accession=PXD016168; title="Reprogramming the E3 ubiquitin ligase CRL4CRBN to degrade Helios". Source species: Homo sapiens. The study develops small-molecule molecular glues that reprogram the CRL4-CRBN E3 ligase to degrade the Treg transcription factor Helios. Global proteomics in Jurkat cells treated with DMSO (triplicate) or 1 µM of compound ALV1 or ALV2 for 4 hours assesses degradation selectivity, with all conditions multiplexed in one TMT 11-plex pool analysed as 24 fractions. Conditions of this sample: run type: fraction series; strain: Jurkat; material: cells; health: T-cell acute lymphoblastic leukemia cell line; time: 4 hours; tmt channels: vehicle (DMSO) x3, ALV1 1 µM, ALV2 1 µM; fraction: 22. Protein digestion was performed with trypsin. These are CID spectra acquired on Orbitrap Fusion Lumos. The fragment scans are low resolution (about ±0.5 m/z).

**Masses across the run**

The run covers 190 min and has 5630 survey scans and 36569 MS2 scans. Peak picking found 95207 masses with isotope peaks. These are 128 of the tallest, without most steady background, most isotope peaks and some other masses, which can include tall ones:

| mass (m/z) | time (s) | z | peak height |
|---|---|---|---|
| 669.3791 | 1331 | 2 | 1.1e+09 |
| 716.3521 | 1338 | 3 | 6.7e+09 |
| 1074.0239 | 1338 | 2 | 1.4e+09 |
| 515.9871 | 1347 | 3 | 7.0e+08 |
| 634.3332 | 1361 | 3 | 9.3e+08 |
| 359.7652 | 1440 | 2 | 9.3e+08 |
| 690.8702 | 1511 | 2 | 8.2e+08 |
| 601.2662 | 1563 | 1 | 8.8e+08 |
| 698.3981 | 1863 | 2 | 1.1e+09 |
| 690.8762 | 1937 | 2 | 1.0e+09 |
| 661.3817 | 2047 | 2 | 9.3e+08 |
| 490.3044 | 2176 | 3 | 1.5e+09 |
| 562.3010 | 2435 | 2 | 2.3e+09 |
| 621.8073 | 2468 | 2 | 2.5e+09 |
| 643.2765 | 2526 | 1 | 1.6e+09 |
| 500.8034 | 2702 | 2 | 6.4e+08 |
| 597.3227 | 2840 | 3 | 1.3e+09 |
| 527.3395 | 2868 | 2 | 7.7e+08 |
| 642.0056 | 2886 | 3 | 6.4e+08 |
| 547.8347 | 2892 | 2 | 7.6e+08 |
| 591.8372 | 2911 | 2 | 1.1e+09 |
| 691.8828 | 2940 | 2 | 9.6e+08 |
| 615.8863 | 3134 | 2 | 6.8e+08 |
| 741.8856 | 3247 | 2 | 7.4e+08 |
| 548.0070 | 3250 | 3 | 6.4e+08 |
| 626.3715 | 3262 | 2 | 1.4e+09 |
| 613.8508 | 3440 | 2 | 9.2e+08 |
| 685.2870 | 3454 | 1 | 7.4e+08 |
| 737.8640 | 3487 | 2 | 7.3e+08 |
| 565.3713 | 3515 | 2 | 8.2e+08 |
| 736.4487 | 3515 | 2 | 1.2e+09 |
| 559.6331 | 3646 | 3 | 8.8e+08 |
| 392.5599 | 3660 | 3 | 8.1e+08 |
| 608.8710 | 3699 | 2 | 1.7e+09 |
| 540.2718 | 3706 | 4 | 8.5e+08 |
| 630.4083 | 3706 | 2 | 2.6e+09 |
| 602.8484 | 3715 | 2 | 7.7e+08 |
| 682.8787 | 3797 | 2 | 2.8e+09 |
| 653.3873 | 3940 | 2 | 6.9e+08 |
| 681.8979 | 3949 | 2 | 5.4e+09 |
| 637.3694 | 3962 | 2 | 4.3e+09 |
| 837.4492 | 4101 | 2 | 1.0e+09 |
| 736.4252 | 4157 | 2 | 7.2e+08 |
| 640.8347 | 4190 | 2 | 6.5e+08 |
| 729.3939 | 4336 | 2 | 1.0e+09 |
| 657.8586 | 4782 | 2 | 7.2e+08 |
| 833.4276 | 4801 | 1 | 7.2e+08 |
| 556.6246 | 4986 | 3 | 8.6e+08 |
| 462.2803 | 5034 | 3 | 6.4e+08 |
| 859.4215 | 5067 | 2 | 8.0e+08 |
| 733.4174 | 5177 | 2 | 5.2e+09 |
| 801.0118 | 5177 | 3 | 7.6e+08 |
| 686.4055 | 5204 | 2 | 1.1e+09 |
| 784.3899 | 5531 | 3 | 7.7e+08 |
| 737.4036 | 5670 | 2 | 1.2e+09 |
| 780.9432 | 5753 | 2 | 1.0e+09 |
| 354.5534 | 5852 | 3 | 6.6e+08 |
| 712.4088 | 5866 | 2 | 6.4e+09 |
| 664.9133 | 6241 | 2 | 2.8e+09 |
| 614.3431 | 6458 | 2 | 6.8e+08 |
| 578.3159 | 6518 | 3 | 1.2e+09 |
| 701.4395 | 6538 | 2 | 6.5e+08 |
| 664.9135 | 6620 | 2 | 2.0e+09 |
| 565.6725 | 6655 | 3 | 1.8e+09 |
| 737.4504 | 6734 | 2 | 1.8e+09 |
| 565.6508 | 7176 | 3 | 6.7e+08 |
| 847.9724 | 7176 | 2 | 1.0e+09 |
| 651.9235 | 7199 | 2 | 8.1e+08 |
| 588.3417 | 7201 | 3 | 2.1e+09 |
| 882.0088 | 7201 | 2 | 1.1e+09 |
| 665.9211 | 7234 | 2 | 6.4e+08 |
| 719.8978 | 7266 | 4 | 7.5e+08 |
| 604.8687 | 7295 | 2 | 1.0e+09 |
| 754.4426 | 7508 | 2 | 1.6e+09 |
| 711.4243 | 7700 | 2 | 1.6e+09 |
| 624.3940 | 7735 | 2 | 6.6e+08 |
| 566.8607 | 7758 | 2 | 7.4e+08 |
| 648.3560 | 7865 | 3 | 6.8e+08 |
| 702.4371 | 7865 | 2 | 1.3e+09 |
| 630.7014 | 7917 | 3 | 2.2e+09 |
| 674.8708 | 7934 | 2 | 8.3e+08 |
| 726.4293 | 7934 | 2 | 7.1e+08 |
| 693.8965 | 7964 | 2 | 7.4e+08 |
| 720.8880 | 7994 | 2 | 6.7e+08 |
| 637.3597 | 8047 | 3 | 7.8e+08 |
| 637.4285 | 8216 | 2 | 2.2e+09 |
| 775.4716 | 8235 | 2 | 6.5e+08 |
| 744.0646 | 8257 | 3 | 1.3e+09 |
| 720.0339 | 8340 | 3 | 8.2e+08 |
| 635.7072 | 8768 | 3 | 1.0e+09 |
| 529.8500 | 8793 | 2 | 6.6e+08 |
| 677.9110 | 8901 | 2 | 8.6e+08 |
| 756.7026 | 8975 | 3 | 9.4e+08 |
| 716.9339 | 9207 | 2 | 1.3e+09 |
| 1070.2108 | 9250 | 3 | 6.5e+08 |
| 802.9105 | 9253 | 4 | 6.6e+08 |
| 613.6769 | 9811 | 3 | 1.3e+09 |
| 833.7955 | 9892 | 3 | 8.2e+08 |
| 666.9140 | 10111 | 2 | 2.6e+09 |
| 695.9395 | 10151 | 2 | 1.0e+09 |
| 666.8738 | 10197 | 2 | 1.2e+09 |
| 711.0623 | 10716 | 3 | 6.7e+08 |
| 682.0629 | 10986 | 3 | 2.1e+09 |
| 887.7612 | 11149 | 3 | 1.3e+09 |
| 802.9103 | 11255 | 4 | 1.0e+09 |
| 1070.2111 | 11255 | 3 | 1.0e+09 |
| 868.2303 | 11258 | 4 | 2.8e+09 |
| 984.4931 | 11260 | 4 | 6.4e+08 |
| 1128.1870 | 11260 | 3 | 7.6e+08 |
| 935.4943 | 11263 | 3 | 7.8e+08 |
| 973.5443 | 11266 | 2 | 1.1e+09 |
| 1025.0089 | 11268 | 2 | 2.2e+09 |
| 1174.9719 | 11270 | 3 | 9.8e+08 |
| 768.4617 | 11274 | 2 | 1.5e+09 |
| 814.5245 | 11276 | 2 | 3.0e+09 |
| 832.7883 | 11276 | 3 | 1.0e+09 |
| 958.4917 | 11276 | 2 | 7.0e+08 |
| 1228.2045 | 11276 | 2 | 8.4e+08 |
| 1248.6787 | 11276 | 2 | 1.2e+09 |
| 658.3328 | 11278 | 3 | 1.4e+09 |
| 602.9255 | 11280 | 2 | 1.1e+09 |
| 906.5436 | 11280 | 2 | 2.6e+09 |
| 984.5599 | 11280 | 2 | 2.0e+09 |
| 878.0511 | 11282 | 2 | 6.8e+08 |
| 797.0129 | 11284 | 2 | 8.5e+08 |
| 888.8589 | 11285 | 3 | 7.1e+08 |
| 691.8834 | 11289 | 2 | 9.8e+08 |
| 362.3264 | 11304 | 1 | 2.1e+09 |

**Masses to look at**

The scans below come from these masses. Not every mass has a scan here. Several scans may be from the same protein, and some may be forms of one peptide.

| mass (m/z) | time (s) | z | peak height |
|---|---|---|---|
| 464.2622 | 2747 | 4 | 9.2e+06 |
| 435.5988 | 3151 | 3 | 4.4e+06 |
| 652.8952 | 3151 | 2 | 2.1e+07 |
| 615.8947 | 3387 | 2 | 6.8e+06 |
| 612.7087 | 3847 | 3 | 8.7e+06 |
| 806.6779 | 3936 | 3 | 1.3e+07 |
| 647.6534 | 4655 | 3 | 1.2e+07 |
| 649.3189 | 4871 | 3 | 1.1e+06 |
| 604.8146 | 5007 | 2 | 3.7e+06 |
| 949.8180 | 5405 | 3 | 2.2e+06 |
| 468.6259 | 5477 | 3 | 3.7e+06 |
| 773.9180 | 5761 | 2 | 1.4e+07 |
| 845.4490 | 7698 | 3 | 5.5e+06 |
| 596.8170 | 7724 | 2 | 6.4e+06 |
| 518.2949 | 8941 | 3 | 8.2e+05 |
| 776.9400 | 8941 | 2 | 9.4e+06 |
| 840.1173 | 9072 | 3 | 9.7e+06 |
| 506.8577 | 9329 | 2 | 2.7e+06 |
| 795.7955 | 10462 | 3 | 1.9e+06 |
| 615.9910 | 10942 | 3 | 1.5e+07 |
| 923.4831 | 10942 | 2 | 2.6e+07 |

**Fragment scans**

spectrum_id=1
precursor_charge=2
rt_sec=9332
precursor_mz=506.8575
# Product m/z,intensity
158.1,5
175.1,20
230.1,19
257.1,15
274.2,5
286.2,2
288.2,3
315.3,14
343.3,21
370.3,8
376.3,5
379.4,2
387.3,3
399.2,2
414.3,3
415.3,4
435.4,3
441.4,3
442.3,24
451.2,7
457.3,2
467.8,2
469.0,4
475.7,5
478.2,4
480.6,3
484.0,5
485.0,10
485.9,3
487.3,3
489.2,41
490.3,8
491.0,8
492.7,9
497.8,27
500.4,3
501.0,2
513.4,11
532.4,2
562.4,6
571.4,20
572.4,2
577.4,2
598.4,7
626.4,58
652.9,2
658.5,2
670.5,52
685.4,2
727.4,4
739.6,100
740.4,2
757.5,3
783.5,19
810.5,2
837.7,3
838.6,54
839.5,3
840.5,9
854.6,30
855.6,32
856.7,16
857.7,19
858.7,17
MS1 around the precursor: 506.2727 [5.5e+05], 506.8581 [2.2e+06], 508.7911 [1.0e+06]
Peptide call: (tmt)-LVALLVR (secure, 99%)
Protein: Cytochrome P450 1B1 (CYP1B1, Q16678) (or a close relative)
Peak labels: y1-NH3+ (158.1), y1+ (175.1), y2-NH3+ (257.1), y2+ (274.2), y5++ (286.2), a1+ (315.3), b1+ (343.3), y3-NH3+ (370.3), y3+ (387.3), a2+ (414.3), b2+ (442.3), precursor-H2O++ (497.8), y4+ (500.4), b3+ (513.4), y5+ (571.4), y5+ M+1 (572.4), a4+ (598.4), b4+ (626.4), y6+ (670.5), b5+ (739.6), b5+ M+1 (740.4), b6+ (838.6), b6+ M+1 (839.5)

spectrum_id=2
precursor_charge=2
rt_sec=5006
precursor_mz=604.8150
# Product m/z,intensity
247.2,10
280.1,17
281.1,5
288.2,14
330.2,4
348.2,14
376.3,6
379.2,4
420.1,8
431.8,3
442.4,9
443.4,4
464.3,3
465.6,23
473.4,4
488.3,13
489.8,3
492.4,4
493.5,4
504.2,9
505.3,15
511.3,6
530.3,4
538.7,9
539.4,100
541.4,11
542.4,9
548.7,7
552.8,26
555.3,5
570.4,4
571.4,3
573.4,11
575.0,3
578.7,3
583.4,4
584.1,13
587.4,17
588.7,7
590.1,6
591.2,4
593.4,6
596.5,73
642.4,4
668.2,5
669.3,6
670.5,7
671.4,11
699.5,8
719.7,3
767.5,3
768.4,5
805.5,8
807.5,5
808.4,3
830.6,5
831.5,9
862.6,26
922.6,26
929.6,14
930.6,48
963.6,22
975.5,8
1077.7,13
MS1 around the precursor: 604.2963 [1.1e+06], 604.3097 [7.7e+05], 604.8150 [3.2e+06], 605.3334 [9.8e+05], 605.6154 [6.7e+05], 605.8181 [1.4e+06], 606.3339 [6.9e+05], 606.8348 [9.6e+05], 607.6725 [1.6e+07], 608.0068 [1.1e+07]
Peptide call: (tmt)-LVVEC(cam)VM(ox)N (secure, 98%)
Protein: Fatty acid-binding protein 5 (FABP5, Q01469)
Peak labels: y2+ (280.1), y3+ (379.2), b2+ (442.4), y4+ (539.4), b3+ (541.4), a4+ (642.4), y5+ (668.2), b4+ (670.5), y6+ (767.5), b5+ (830.6), b6+ (929.6)

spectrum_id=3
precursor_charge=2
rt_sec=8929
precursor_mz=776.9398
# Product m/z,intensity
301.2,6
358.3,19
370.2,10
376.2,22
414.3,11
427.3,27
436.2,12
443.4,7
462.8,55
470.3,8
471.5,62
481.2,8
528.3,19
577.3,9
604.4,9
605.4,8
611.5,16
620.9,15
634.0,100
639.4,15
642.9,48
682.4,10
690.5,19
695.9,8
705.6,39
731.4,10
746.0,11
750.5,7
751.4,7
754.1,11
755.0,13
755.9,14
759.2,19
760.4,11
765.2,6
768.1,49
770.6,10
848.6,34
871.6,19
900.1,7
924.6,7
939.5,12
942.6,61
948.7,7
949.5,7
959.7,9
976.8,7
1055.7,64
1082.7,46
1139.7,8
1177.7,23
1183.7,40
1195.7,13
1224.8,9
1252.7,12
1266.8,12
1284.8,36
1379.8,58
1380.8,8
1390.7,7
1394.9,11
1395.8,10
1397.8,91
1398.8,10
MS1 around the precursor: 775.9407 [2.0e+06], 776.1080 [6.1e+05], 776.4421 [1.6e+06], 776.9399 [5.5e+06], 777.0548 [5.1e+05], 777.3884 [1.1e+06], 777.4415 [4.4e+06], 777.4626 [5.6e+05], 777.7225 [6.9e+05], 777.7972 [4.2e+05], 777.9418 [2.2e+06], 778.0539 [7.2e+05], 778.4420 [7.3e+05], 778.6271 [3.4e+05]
Peptide call: (tmt)-QLPAMTALQTLH (secure, 99%)
Protein: Protein flightless-1 homolog (FLII, Q13045)
Peak labels: b1+ (358.3), y3+ (370.2), a2+ (443.4), b2+ (471.5), y4-NH3+ (481.2), y5+ (611.5), b4+ (639.4), y6+ (682.4), precursor-H2O++ (768.1), b5+ (770.6), b6+ (871.6), b7-H2O+ (924.6), b7+ (942.6), b8+ (1055.7), y10+ (1082.7), y11-H2O+ (1177.7), b9+ (1183.7), y11+ (1195.7), b10-H2O+ (1266.8), b10+ (1284.8), b11-H2O+ (1379.8), b11+ (1397.8), b11+ M+1 (1398.8)

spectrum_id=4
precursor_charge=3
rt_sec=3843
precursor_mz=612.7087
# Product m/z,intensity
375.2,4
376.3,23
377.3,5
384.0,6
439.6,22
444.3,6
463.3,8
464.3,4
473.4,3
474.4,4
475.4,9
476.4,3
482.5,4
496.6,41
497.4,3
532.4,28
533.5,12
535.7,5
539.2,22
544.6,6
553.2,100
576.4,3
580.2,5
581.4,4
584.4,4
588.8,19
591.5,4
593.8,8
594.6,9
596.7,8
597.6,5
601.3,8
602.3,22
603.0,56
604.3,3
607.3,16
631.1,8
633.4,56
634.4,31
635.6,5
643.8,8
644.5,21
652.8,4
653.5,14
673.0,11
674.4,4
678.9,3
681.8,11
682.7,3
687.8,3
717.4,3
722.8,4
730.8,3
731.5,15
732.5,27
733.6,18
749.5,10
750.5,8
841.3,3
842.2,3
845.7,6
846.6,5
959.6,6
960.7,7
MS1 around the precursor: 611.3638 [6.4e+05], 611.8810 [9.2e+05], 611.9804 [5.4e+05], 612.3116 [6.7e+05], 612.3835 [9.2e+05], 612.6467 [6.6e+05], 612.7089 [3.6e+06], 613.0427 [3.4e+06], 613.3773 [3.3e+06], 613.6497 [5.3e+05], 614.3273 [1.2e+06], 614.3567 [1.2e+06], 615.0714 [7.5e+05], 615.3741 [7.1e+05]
Peptide call: (tmt)-TIPAHQNLVTGVK(tmt) (secure, 99%)
Protein: U4/U6 small nuclear ribonucleoprotein Prp4 (PRPF4, O43172)
Peak labels: y1+ (376.3), y1+ M+1 (377.3), b6++ (439.6), b2+ (444.3), y2+ (475.4), y2+ M+1 (476.4), b7++ (496.6), y3+ (532.4), y3+ M+1 (533.5), b8++ (553.2), b9++ (602.3), y4+ (633.4), y4+ M+1 (634.4), b11++ (681.8), y5+ (732.5), b5+ (749.5), y6+ (845.7), y7+ (959.6)

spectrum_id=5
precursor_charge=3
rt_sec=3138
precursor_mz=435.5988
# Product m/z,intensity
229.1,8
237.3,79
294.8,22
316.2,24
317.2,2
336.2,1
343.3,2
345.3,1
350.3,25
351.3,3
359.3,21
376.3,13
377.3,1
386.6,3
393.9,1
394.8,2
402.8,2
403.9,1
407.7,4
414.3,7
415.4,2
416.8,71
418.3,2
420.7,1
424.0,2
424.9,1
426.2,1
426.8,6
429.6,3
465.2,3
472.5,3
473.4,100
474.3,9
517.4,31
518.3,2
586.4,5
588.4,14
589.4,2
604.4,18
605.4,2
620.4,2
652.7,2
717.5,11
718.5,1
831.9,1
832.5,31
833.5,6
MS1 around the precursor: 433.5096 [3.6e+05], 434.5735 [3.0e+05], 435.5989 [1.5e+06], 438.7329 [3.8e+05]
Peptide call: (tmt)-STVSLDPK(tmt) (secure, 99%)
Protein: U4/U6 small nuclear ribonucleoprotein Prp4 (PRPF4, O43172)
Peak labels: y2++ (237.3), y3++ (294.8), b5-H2O++ (350.3), b5++ or y1-NH3+ (359.3), y1+ (376.3), y1+ M+1 (377.3), b6-H2O++ (407.7), b6++ (416.8), b2+ (418.3), precursor-H2O+++ (429.6), y2+ (473.4), y2+ M+1 (474.3), b3+ (517.4), b3+ M+1 (518.3), b4-H2O+ (586.4), y3+ (588.4), y3+ M+1 (589.4), b4+ (604.4), b4+ M+1 (605.4), b5+ (717.5), b5+ M+1 (718.5), b6+ (832.5), b6+ M+1 (833.5)

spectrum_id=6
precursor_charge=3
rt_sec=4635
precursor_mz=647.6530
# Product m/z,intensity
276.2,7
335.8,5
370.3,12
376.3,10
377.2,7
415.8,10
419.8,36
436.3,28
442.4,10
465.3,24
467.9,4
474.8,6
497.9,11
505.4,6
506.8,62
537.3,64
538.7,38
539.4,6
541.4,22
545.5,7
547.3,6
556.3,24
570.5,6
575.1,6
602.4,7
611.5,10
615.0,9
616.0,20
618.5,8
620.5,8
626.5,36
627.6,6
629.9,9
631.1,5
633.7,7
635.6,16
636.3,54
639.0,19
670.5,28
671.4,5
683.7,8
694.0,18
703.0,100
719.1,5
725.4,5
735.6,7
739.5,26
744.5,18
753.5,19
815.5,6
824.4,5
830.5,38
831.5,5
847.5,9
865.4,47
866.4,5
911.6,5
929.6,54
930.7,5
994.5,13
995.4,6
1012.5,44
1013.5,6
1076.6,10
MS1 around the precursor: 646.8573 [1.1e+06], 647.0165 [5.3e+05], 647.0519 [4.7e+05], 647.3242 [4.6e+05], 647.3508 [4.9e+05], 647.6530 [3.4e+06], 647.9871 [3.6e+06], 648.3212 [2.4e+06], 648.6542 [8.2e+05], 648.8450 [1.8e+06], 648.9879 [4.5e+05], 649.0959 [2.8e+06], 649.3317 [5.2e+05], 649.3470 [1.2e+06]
Against scan 2, the neutral mass is about 732.32 Da heavier. The peaks in common include scan 2's b2+, b3+, b4+, b5+ and b6+. Moved by the same mass: scan 2's y2+ to 1012.5 (y8+ here).
Peptide call: (tmt)-LVVEC(cam)VM(ox)NN(deam)VTC(cam)TR (favoured, 80%); (tmt)-LVVEC(cam)VM(ox)N(deam)NVTC(cam)TR (outside chance, 20%)
Protein: Fatty acid-binding protein 5 (FABP5, Q01469)
Peak labels for the first candidate: y2+ (276.2), y6++ (376.3), b5++ (415.8), y3+ (436.3), b2+ (442.4), b6++ (465.3), y8-H2O++ (497.9), y8++ (506.8), y4+ (537.3), b7++ (538.7), b3+ (541.4), y9-H2O++ (547.3), y9++ (556.3), y5+ or y10++ (636.3), b4+ (670.5), b4+ M+1 (671.4), b10-H2O++ (694.0), b10++ (703.0), b11-H2O++ (744.5), b11++ (753.5), b12-H2O++ (824.4), b5+ (830.5), b5+ M+1 (831.5), y7+ (865.4), y7+ M+1 (866.4), b6-H2O+ (911.6), b6+ (929.6), b6+ M+1 (930.7), y8-H2O+ (994.5), y8-H2O+ M+1 (995.4), y8+ (1012.5), y8+ M+1 (1013.5), b7+ (1076.6)

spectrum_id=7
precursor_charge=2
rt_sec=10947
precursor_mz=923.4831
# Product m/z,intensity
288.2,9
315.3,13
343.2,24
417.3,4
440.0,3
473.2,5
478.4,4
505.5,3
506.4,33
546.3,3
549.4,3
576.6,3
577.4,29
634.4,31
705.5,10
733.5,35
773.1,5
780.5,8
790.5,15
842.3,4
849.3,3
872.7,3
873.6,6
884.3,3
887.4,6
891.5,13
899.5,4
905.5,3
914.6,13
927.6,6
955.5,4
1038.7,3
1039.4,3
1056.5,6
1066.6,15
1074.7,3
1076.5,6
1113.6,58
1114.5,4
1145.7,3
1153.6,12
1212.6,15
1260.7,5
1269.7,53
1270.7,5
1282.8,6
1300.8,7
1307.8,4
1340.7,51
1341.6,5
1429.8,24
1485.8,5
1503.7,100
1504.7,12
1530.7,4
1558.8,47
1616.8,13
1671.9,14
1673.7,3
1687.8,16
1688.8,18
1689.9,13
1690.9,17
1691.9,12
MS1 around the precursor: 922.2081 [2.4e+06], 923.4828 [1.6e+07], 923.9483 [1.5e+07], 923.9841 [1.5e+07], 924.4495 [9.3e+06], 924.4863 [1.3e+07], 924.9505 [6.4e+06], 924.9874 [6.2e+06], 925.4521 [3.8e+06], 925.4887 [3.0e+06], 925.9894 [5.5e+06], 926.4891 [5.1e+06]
Peptide call: (tmt)-IYAGVGEFSFEEIR (secure, 99%)
Protein: Mitotic checkpoint serine/threonine-protein kinase BUB1 beta (BUB1B, O60566)
Peak labels: y2+ (288.2), a1+ (315.3), b1+ (343.2), y3+ (417.3), a2+ (478.4), b2+ (506.4), y4+ (546.3), a3+ (549.4), b3+ (577.4), b4+ (634.4), a5+ (705.5), b5+ (733.5), y6+ (780.5), b6+ (790.5), a7+ (891.5), precursor-H2O++ (914.6), y7+ (927.6), y8+ (1056.5), b8+ (1066.6), y9+ (1113.6), y9+ M+1 (1114.5), b9+ (1153.6), y10+ (1212.6), y11+ (1269.7), y11+ M+1 (1270.7), b10-H2O+ (1282.8), b10+ (1300.8), y12+ (1340.7), y12+ M+1 (1341.6), b11+ (1429.8), y13-H2O+ (1485.8), y13+ (1503.7), y13+ M+1 (1504.7), b12+ (1558.8), b13+ (1671.9)

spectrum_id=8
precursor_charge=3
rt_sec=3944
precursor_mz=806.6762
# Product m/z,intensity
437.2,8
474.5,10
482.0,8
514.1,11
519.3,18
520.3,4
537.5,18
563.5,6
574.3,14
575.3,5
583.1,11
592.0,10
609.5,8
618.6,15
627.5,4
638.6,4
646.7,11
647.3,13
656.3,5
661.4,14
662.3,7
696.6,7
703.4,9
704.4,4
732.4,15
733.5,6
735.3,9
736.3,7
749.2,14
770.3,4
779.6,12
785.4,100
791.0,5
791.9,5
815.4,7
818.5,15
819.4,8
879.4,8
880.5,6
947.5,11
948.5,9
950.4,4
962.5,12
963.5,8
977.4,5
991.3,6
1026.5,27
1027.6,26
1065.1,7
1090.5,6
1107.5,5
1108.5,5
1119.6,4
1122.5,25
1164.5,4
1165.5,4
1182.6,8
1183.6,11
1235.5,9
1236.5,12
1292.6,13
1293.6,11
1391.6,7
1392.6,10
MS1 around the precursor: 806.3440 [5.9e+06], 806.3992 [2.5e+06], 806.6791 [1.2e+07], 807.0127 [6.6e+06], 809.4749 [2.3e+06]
Peptide call: unknown

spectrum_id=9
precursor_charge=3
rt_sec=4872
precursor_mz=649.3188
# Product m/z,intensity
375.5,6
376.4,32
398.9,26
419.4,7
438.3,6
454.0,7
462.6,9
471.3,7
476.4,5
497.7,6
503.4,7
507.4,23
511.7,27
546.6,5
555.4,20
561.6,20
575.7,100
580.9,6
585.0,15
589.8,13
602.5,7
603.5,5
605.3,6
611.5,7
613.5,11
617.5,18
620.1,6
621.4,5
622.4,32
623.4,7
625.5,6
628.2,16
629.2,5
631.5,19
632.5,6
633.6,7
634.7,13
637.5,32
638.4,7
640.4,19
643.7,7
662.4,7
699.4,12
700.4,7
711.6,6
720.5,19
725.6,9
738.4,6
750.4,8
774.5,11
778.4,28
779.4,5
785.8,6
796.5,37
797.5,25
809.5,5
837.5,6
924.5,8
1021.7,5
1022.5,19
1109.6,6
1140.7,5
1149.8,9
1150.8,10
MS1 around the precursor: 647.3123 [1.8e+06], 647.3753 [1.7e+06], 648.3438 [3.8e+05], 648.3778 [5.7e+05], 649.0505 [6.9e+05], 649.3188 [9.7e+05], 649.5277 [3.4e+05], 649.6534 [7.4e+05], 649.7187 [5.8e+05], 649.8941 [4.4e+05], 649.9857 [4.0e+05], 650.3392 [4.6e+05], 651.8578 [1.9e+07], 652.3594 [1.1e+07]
Peptide call: (tmt)-C(cam)FPGSEEIC(cam)SSSK(tmt) (probable, 90%)
Protein: Bifunctional 3'-5' exonuclease/ATP-dependent helicase WRN (WRN, Q14191)
Peak labels: y1+ (376.4), b8++ (575.7), y8++ (585.0), y9++ (628.2), y4+ (637.5), y4+ M+1 (638.4), a5+ (750.4), b5+ (778.4), b5+ M+1 (779.4), y5+ (797.5)

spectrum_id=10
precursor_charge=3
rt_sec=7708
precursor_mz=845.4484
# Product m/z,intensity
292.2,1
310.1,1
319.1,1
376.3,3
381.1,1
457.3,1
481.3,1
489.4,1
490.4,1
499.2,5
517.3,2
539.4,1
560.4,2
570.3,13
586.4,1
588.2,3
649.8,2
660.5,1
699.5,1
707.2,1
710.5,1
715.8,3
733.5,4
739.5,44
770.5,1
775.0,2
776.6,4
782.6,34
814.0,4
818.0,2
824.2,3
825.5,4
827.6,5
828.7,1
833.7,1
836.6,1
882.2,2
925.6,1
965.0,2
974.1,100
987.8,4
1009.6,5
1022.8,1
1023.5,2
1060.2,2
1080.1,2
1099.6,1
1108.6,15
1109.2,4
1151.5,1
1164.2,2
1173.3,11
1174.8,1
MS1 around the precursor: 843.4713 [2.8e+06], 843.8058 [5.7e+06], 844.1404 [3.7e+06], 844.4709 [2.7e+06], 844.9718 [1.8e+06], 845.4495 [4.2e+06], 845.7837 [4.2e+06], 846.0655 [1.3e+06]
Peptide call: (ac)-M(ox)EPTAPSLTEEDLTEVK(tmt)K(tmt) (secure, 99%)
Protein: B-cell lymphoma/leukemia 10 (BCL10, O95999)
Peak labels: y1+ (376.3), b4-H2O+ (499.2), b5-H2O+ (570.3), b5+ (588.2), y2+ (733.5), y16+++ (739.5), y17+++ (782.6), y10++ (825.5), y13++ (974.1), y14++ (1009.6), y16++ (1108.6), y17-H2O++ (1164.2), y17++ (1173.3)

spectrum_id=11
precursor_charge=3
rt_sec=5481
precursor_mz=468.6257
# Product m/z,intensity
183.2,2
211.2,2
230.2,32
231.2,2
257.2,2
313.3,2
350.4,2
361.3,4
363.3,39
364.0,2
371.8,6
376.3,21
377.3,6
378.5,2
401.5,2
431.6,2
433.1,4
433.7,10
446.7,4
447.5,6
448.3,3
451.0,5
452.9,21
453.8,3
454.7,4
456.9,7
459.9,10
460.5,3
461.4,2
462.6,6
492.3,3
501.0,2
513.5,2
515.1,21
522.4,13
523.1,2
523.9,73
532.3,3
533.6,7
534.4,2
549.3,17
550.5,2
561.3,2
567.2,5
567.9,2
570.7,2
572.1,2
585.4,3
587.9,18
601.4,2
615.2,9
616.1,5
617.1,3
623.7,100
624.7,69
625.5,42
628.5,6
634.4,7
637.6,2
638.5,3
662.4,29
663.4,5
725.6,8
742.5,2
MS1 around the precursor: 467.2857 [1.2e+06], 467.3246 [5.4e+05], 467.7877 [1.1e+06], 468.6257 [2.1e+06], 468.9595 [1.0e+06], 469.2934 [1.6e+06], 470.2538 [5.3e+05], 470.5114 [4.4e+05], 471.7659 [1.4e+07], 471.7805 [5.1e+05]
Peptide call: (tmt)-MMGIPIRK(tmt) (secure, 98%)
Protein: Threonine synthase-like 1 (THNSL1, Q8IYQ7)
Peak labels: b1+ (361.3), y1+ (376.3), y1+ M+1 (377.3), y6++ (456.9), b2+ (492.3), b7++ (515.1), y7++ (522.4), y2+ (532.3), b3+ (549.3), b3+ M+1 (550.5), b4+ (662.4), b4+ M+1 (663.4), y4-NH3+ (725.6)

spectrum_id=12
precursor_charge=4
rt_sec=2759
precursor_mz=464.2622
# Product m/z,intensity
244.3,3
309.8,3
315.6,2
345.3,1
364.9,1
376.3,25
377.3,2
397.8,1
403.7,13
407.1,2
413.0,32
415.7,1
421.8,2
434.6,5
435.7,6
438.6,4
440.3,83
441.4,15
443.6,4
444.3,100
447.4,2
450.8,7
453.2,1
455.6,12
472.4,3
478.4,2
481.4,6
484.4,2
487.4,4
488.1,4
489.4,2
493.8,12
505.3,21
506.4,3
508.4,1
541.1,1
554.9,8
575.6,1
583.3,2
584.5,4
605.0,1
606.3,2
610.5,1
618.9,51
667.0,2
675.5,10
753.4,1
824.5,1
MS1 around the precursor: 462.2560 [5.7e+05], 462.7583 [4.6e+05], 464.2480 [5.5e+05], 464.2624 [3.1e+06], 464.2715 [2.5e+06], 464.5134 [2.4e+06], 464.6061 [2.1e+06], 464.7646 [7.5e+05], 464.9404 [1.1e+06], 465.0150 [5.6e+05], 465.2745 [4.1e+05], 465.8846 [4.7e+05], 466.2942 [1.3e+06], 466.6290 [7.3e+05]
Peptide call: (tmt)-LESQHHFQIEK(tmt) (secure, 99%)
Protein: Threonine synthase-like 1 (THNSL1, Q8IYQ7)
Peak labels: y3++ (309.8), y1+ (376.3), y1+ M+1 (377.3), b5-H2O++ (403.7), b5++ or b8+++ (413.0), a2+ (444.3), y5++ (447.4), b2+ (472.4), b6++ (481.4), y2-H2O+ (487.4), b10+++ (493.8), y2+ (505.3), y2+ M+1 (506.4), b7++ (554.9), y7++ (584.5), b8++ (618.9), b9++ (675.5)

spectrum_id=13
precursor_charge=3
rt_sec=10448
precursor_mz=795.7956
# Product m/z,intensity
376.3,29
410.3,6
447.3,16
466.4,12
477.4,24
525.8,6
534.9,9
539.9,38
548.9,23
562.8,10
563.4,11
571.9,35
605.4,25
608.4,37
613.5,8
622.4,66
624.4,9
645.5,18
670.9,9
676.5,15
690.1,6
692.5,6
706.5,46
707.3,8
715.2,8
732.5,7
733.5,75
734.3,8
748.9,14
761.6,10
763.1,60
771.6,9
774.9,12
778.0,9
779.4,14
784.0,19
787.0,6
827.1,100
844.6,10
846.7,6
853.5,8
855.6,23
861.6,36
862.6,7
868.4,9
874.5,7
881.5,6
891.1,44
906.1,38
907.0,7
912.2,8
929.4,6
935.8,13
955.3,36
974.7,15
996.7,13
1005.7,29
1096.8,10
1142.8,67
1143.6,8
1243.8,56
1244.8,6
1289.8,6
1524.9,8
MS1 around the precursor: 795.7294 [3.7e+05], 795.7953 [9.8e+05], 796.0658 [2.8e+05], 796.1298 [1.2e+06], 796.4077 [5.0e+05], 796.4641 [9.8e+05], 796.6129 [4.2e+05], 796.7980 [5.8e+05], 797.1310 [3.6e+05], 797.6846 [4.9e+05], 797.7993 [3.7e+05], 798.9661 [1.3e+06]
Peptide call: (tmt)-PALLHSTFFPALQGAQTK(tmt) (secure, 99%)
Protein: Tryptophan--tRNA ligase, cytoplasmic (WARS1, P23381)
Peak labels: y1+ (376.3), y2+ (477.4), b8++ (548.9), y9++ (571.9), y3+ (605.4), b9-H2O++ (613.5), b9++ (622.4), b4+ (624.4), y10++ (645.5), b10++ (670.9), y4+ (676.5), b11++ (706.5), y5+ (733.5), b5+ (761.6), b12++ (763.1), b13++ (827.1), y6-NH3+ (844.6), b14-H2O++ (846.7), b14++ (855.6), y6+ (861.6), y6+ M+1 (862.6), y14++ (881.5), b15++ (891.1), b16++ (955.3), y7+ (974.7), b17-H2O++ (996.7), b17++ (1005.7), b8+ (1096.8), y9+ (1142.8), y9+ M+1 (1143.6), b9+ (1243.8), b9+ M+1 (1244.8), y10+ (1289.8), b12+ (1524.9)

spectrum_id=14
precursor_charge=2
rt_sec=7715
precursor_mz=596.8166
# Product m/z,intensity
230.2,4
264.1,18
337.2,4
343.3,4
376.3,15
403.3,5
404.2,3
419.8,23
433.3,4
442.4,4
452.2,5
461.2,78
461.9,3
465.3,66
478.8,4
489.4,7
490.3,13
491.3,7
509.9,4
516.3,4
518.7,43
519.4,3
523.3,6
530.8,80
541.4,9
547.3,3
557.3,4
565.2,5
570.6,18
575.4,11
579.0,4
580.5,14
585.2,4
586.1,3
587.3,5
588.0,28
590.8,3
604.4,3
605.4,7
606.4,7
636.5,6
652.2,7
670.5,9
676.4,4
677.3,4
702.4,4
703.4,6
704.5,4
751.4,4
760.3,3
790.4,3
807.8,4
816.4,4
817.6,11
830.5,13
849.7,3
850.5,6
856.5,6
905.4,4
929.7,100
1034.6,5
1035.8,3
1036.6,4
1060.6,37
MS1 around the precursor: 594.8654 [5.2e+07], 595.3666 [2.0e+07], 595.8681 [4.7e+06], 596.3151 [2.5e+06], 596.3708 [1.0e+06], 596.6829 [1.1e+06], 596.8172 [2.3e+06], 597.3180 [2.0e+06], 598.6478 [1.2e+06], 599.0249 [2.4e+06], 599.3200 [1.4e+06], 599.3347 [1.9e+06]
Compared with scan 2, this peptide measures about 16.00 Da lighter. Shared peaks include that scan's b2+, b3+, b4+, b5+ and b6+. Moved by the same mass: that scan's y2+ to 264.1, y4+ to 523.3, y5+ to 652.2, y6+ to 751.4.
Peptide call: (tmt)-LVVEC(cam)VMN (secure, 99%)
Protein: Fatty acid-binding protein 5 (FABP5, Q01469)
Peak labels: y2+ (264.1), b1+ (343.3), b2+ (442.4), y4+ (523.3), b3+ (541.4), precursor-H2O++ (588.0), y5+ (652.2), b4+ (670.5), y6+ (751.4), b5+ (830.5), y7+ (850.5), b6+ (929.7), b7+ (1060.6)

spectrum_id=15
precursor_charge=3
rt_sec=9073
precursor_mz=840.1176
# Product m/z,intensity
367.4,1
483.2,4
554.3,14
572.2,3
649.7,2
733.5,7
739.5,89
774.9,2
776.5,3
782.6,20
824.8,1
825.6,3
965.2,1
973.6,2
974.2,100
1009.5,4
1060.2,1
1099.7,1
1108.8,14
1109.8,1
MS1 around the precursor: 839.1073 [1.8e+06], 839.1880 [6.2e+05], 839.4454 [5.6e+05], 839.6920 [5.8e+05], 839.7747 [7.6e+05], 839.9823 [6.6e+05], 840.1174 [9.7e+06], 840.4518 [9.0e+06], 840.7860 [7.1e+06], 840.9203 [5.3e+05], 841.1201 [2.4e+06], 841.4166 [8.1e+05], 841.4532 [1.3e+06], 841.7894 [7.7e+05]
Compared with scan 10, this peptide measures about 15.99 Da lighter. The peaks in common include scan 10's y2+, y10++, y13++, y14++, y16++, y16+++ and y17+++. Moved by the same mass: that scan's b5+ to 572.2.
Peptide call: (ac)-MEPTAPSLTEEDLTEVK(tmt)K(tmt) (probable, 90%)
Protein: B-cell lymphoma/leukemia 10 (BCL10, O95999)
Peak labels: b4-H2O+ (483.2), b5-H2O+ (554.3), b5+ (572.2), y2+ (733.5), y16+++ (739.5), y17+++ (782.6), y10++ (825.6), y13++ (974.2), y14++ (1009.5), y16++ (1108.8)

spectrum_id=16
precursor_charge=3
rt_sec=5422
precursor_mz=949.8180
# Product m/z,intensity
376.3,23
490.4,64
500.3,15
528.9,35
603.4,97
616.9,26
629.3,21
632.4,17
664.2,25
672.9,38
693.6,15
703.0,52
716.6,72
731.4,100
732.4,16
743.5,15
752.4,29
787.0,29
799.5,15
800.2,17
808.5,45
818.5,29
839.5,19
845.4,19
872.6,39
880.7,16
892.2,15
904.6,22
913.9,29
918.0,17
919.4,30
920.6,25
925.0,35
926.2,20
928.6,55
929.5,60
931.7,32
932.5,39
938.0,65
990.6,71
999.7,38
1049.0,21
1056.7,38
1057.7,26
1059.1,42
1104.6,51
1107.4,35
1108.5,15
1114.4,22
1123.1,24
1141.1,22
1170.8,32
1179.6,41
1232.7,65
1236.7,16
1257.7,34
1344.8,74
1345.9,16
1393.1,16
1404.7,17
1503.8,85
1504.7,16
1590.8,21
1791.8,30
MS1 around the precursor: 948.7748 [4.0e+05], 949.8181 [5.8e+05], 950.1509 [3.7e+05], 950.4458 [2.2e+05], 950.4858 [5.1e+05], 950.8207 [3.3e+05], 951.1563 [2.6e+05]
Peptide call: (tmt)-EDGTVSTANQN(deam)GVSSNGPGEILNK(tmt) (probable, 90%)
Protein: Mesoderm induction early response protein 1 (MIER1, Q8N108)
Peak labels: y1+ (376.3), y2+ (490.4), y7++ (500.3), y8++ (528.9), y3+ (603.4), b10++ (616.9), y10++ (629.3), b4+ (632.4), y11++ (672.9), b12++ (703.0), y4+ (716.6), b5+ (731.4), b5+ M+1 (732.4), b13-H2O++ (743.5), b13++ (752.4), b14-H2O++ (787.0), y14-H2O++ (799.5), y14++ (808.5), b6+ (818.5), b15++ (839.5), y15++ (872.6), b7+ (919.4), b17++ (925.0), y16++ (929.5), b8+ (990.6), y7+ (999.7), y8+ (1056.7), y8+ M+1 (1057.7), y19++ (1059.1), b9+ (1104.6), b21-H2O++ (1114.4), b21++ (1123.1), y9+ or b22-H2O++ (1170.8), b22++ (1179.6), b10+ (1232.7), y10+ (1257.7), y11+ (1344.8), y11+ M+1 (1345.9), b12+ (1404.7), b13+ (1503.8), b13+ M+1 (1504.7), b14+ (1590.8), b16+ (1791.8)

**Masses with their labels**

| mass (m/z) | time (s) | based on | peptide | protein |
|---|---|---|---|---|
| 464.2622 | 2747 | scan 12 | (tmt)-LESQHHFQIEK(tmt) | THNSL1 |
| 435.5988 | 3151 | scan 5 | (tmt)-STVSLDPK(tmt) | PRPF4 |
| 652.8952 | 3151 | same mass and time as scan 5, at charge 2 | (tmt)-STVSLDPK(tmt) | PRPF4 |
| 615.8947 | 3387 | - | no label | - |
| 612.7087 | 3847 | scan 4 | (tmt)-TIPAHQNLVTGVK(tmt) | PRPF4 |
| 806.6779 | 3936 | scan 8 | no label | - |
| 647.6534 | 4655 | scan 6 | (tmt)-LVVEC(cam)VM(ox)NN(deam)VTC(cam)TR (site uncertain) | FABP5 |
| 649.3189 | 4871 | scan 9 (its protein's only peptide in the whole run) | (tmt)-C(cam)FPGSEEIC(cam)SSSK(tmt) | WRN (rests on one peptide) |
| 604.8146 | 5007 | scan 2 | (tmt)-LVVEC(cam)VM(ox)N | FABP5 |
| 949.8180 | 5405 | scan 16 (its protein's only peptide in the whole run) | (tmt)-EDGTVSTANQN(deam)GVSSNGPGEILNK(tmt) | MIER1 (rests on one peptide) |
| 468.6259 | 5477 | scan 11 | (tmt)-MMGIPIRK(tmt) | THNSL1 |
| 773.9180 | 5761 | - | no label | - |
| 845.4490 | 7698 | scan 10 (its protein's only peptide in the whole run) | (ac)-M(ox)EPTAPSLTEEDLTEVK(tmt)K(tmt) | BCL10 (rests on one peptide) |
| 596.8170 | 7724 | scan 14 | (tmt)-LVVEC(cam)VMN | FABP5 |
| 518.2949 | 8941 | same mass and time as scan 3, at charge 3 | (tmt)-QLPAMTALQTLH | FLII |
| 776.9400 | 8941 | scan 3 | (tmt)-QLPAMTALQTLH | FLII |
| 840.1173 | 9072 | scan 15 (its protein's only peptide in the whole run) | (ac)-MEPTAPSLTEEDLTEVK(tmt)K(tmt) | BCL10 (rests on one peptide) |
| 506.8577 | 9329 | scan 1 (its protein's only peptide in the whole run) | (tmt)-LVALLVR | CYP1B1 (or a close relative) (rests on one peptide) |
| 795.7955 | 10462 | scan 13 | (tmt)-PALLHSTFFPALQGAQTK(tmt) | WARS1 |
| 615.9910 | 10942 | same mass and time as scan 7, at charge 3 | (tmt)-IYAGVGEFSFEEIR | BUB1B |
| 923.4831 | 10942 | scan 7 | (tmt)-IYAGVGEFSFEEIR | BUB1B |

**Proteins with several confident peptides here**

- Scans 2, 6 and 14: 2 peptides of Fatty acid-binding protein 5 (FABP5, Q01469). These scans cover residues 116-129 of its 135 residues.
- Scans 4 and 5: 2 peptides of U4/U6 small nuclear ribonucleoprotein Prp4 (PRPF4, O43172). These scans cover residues 285-292 and 444-456 of its 522 residues.
- Scans 11 and 12: 2 peptides of Threonine synthase-like 1 (THNSL1, Q8IYQ7). These scans cover residues 522-529 and 594-604 of its 743 residues.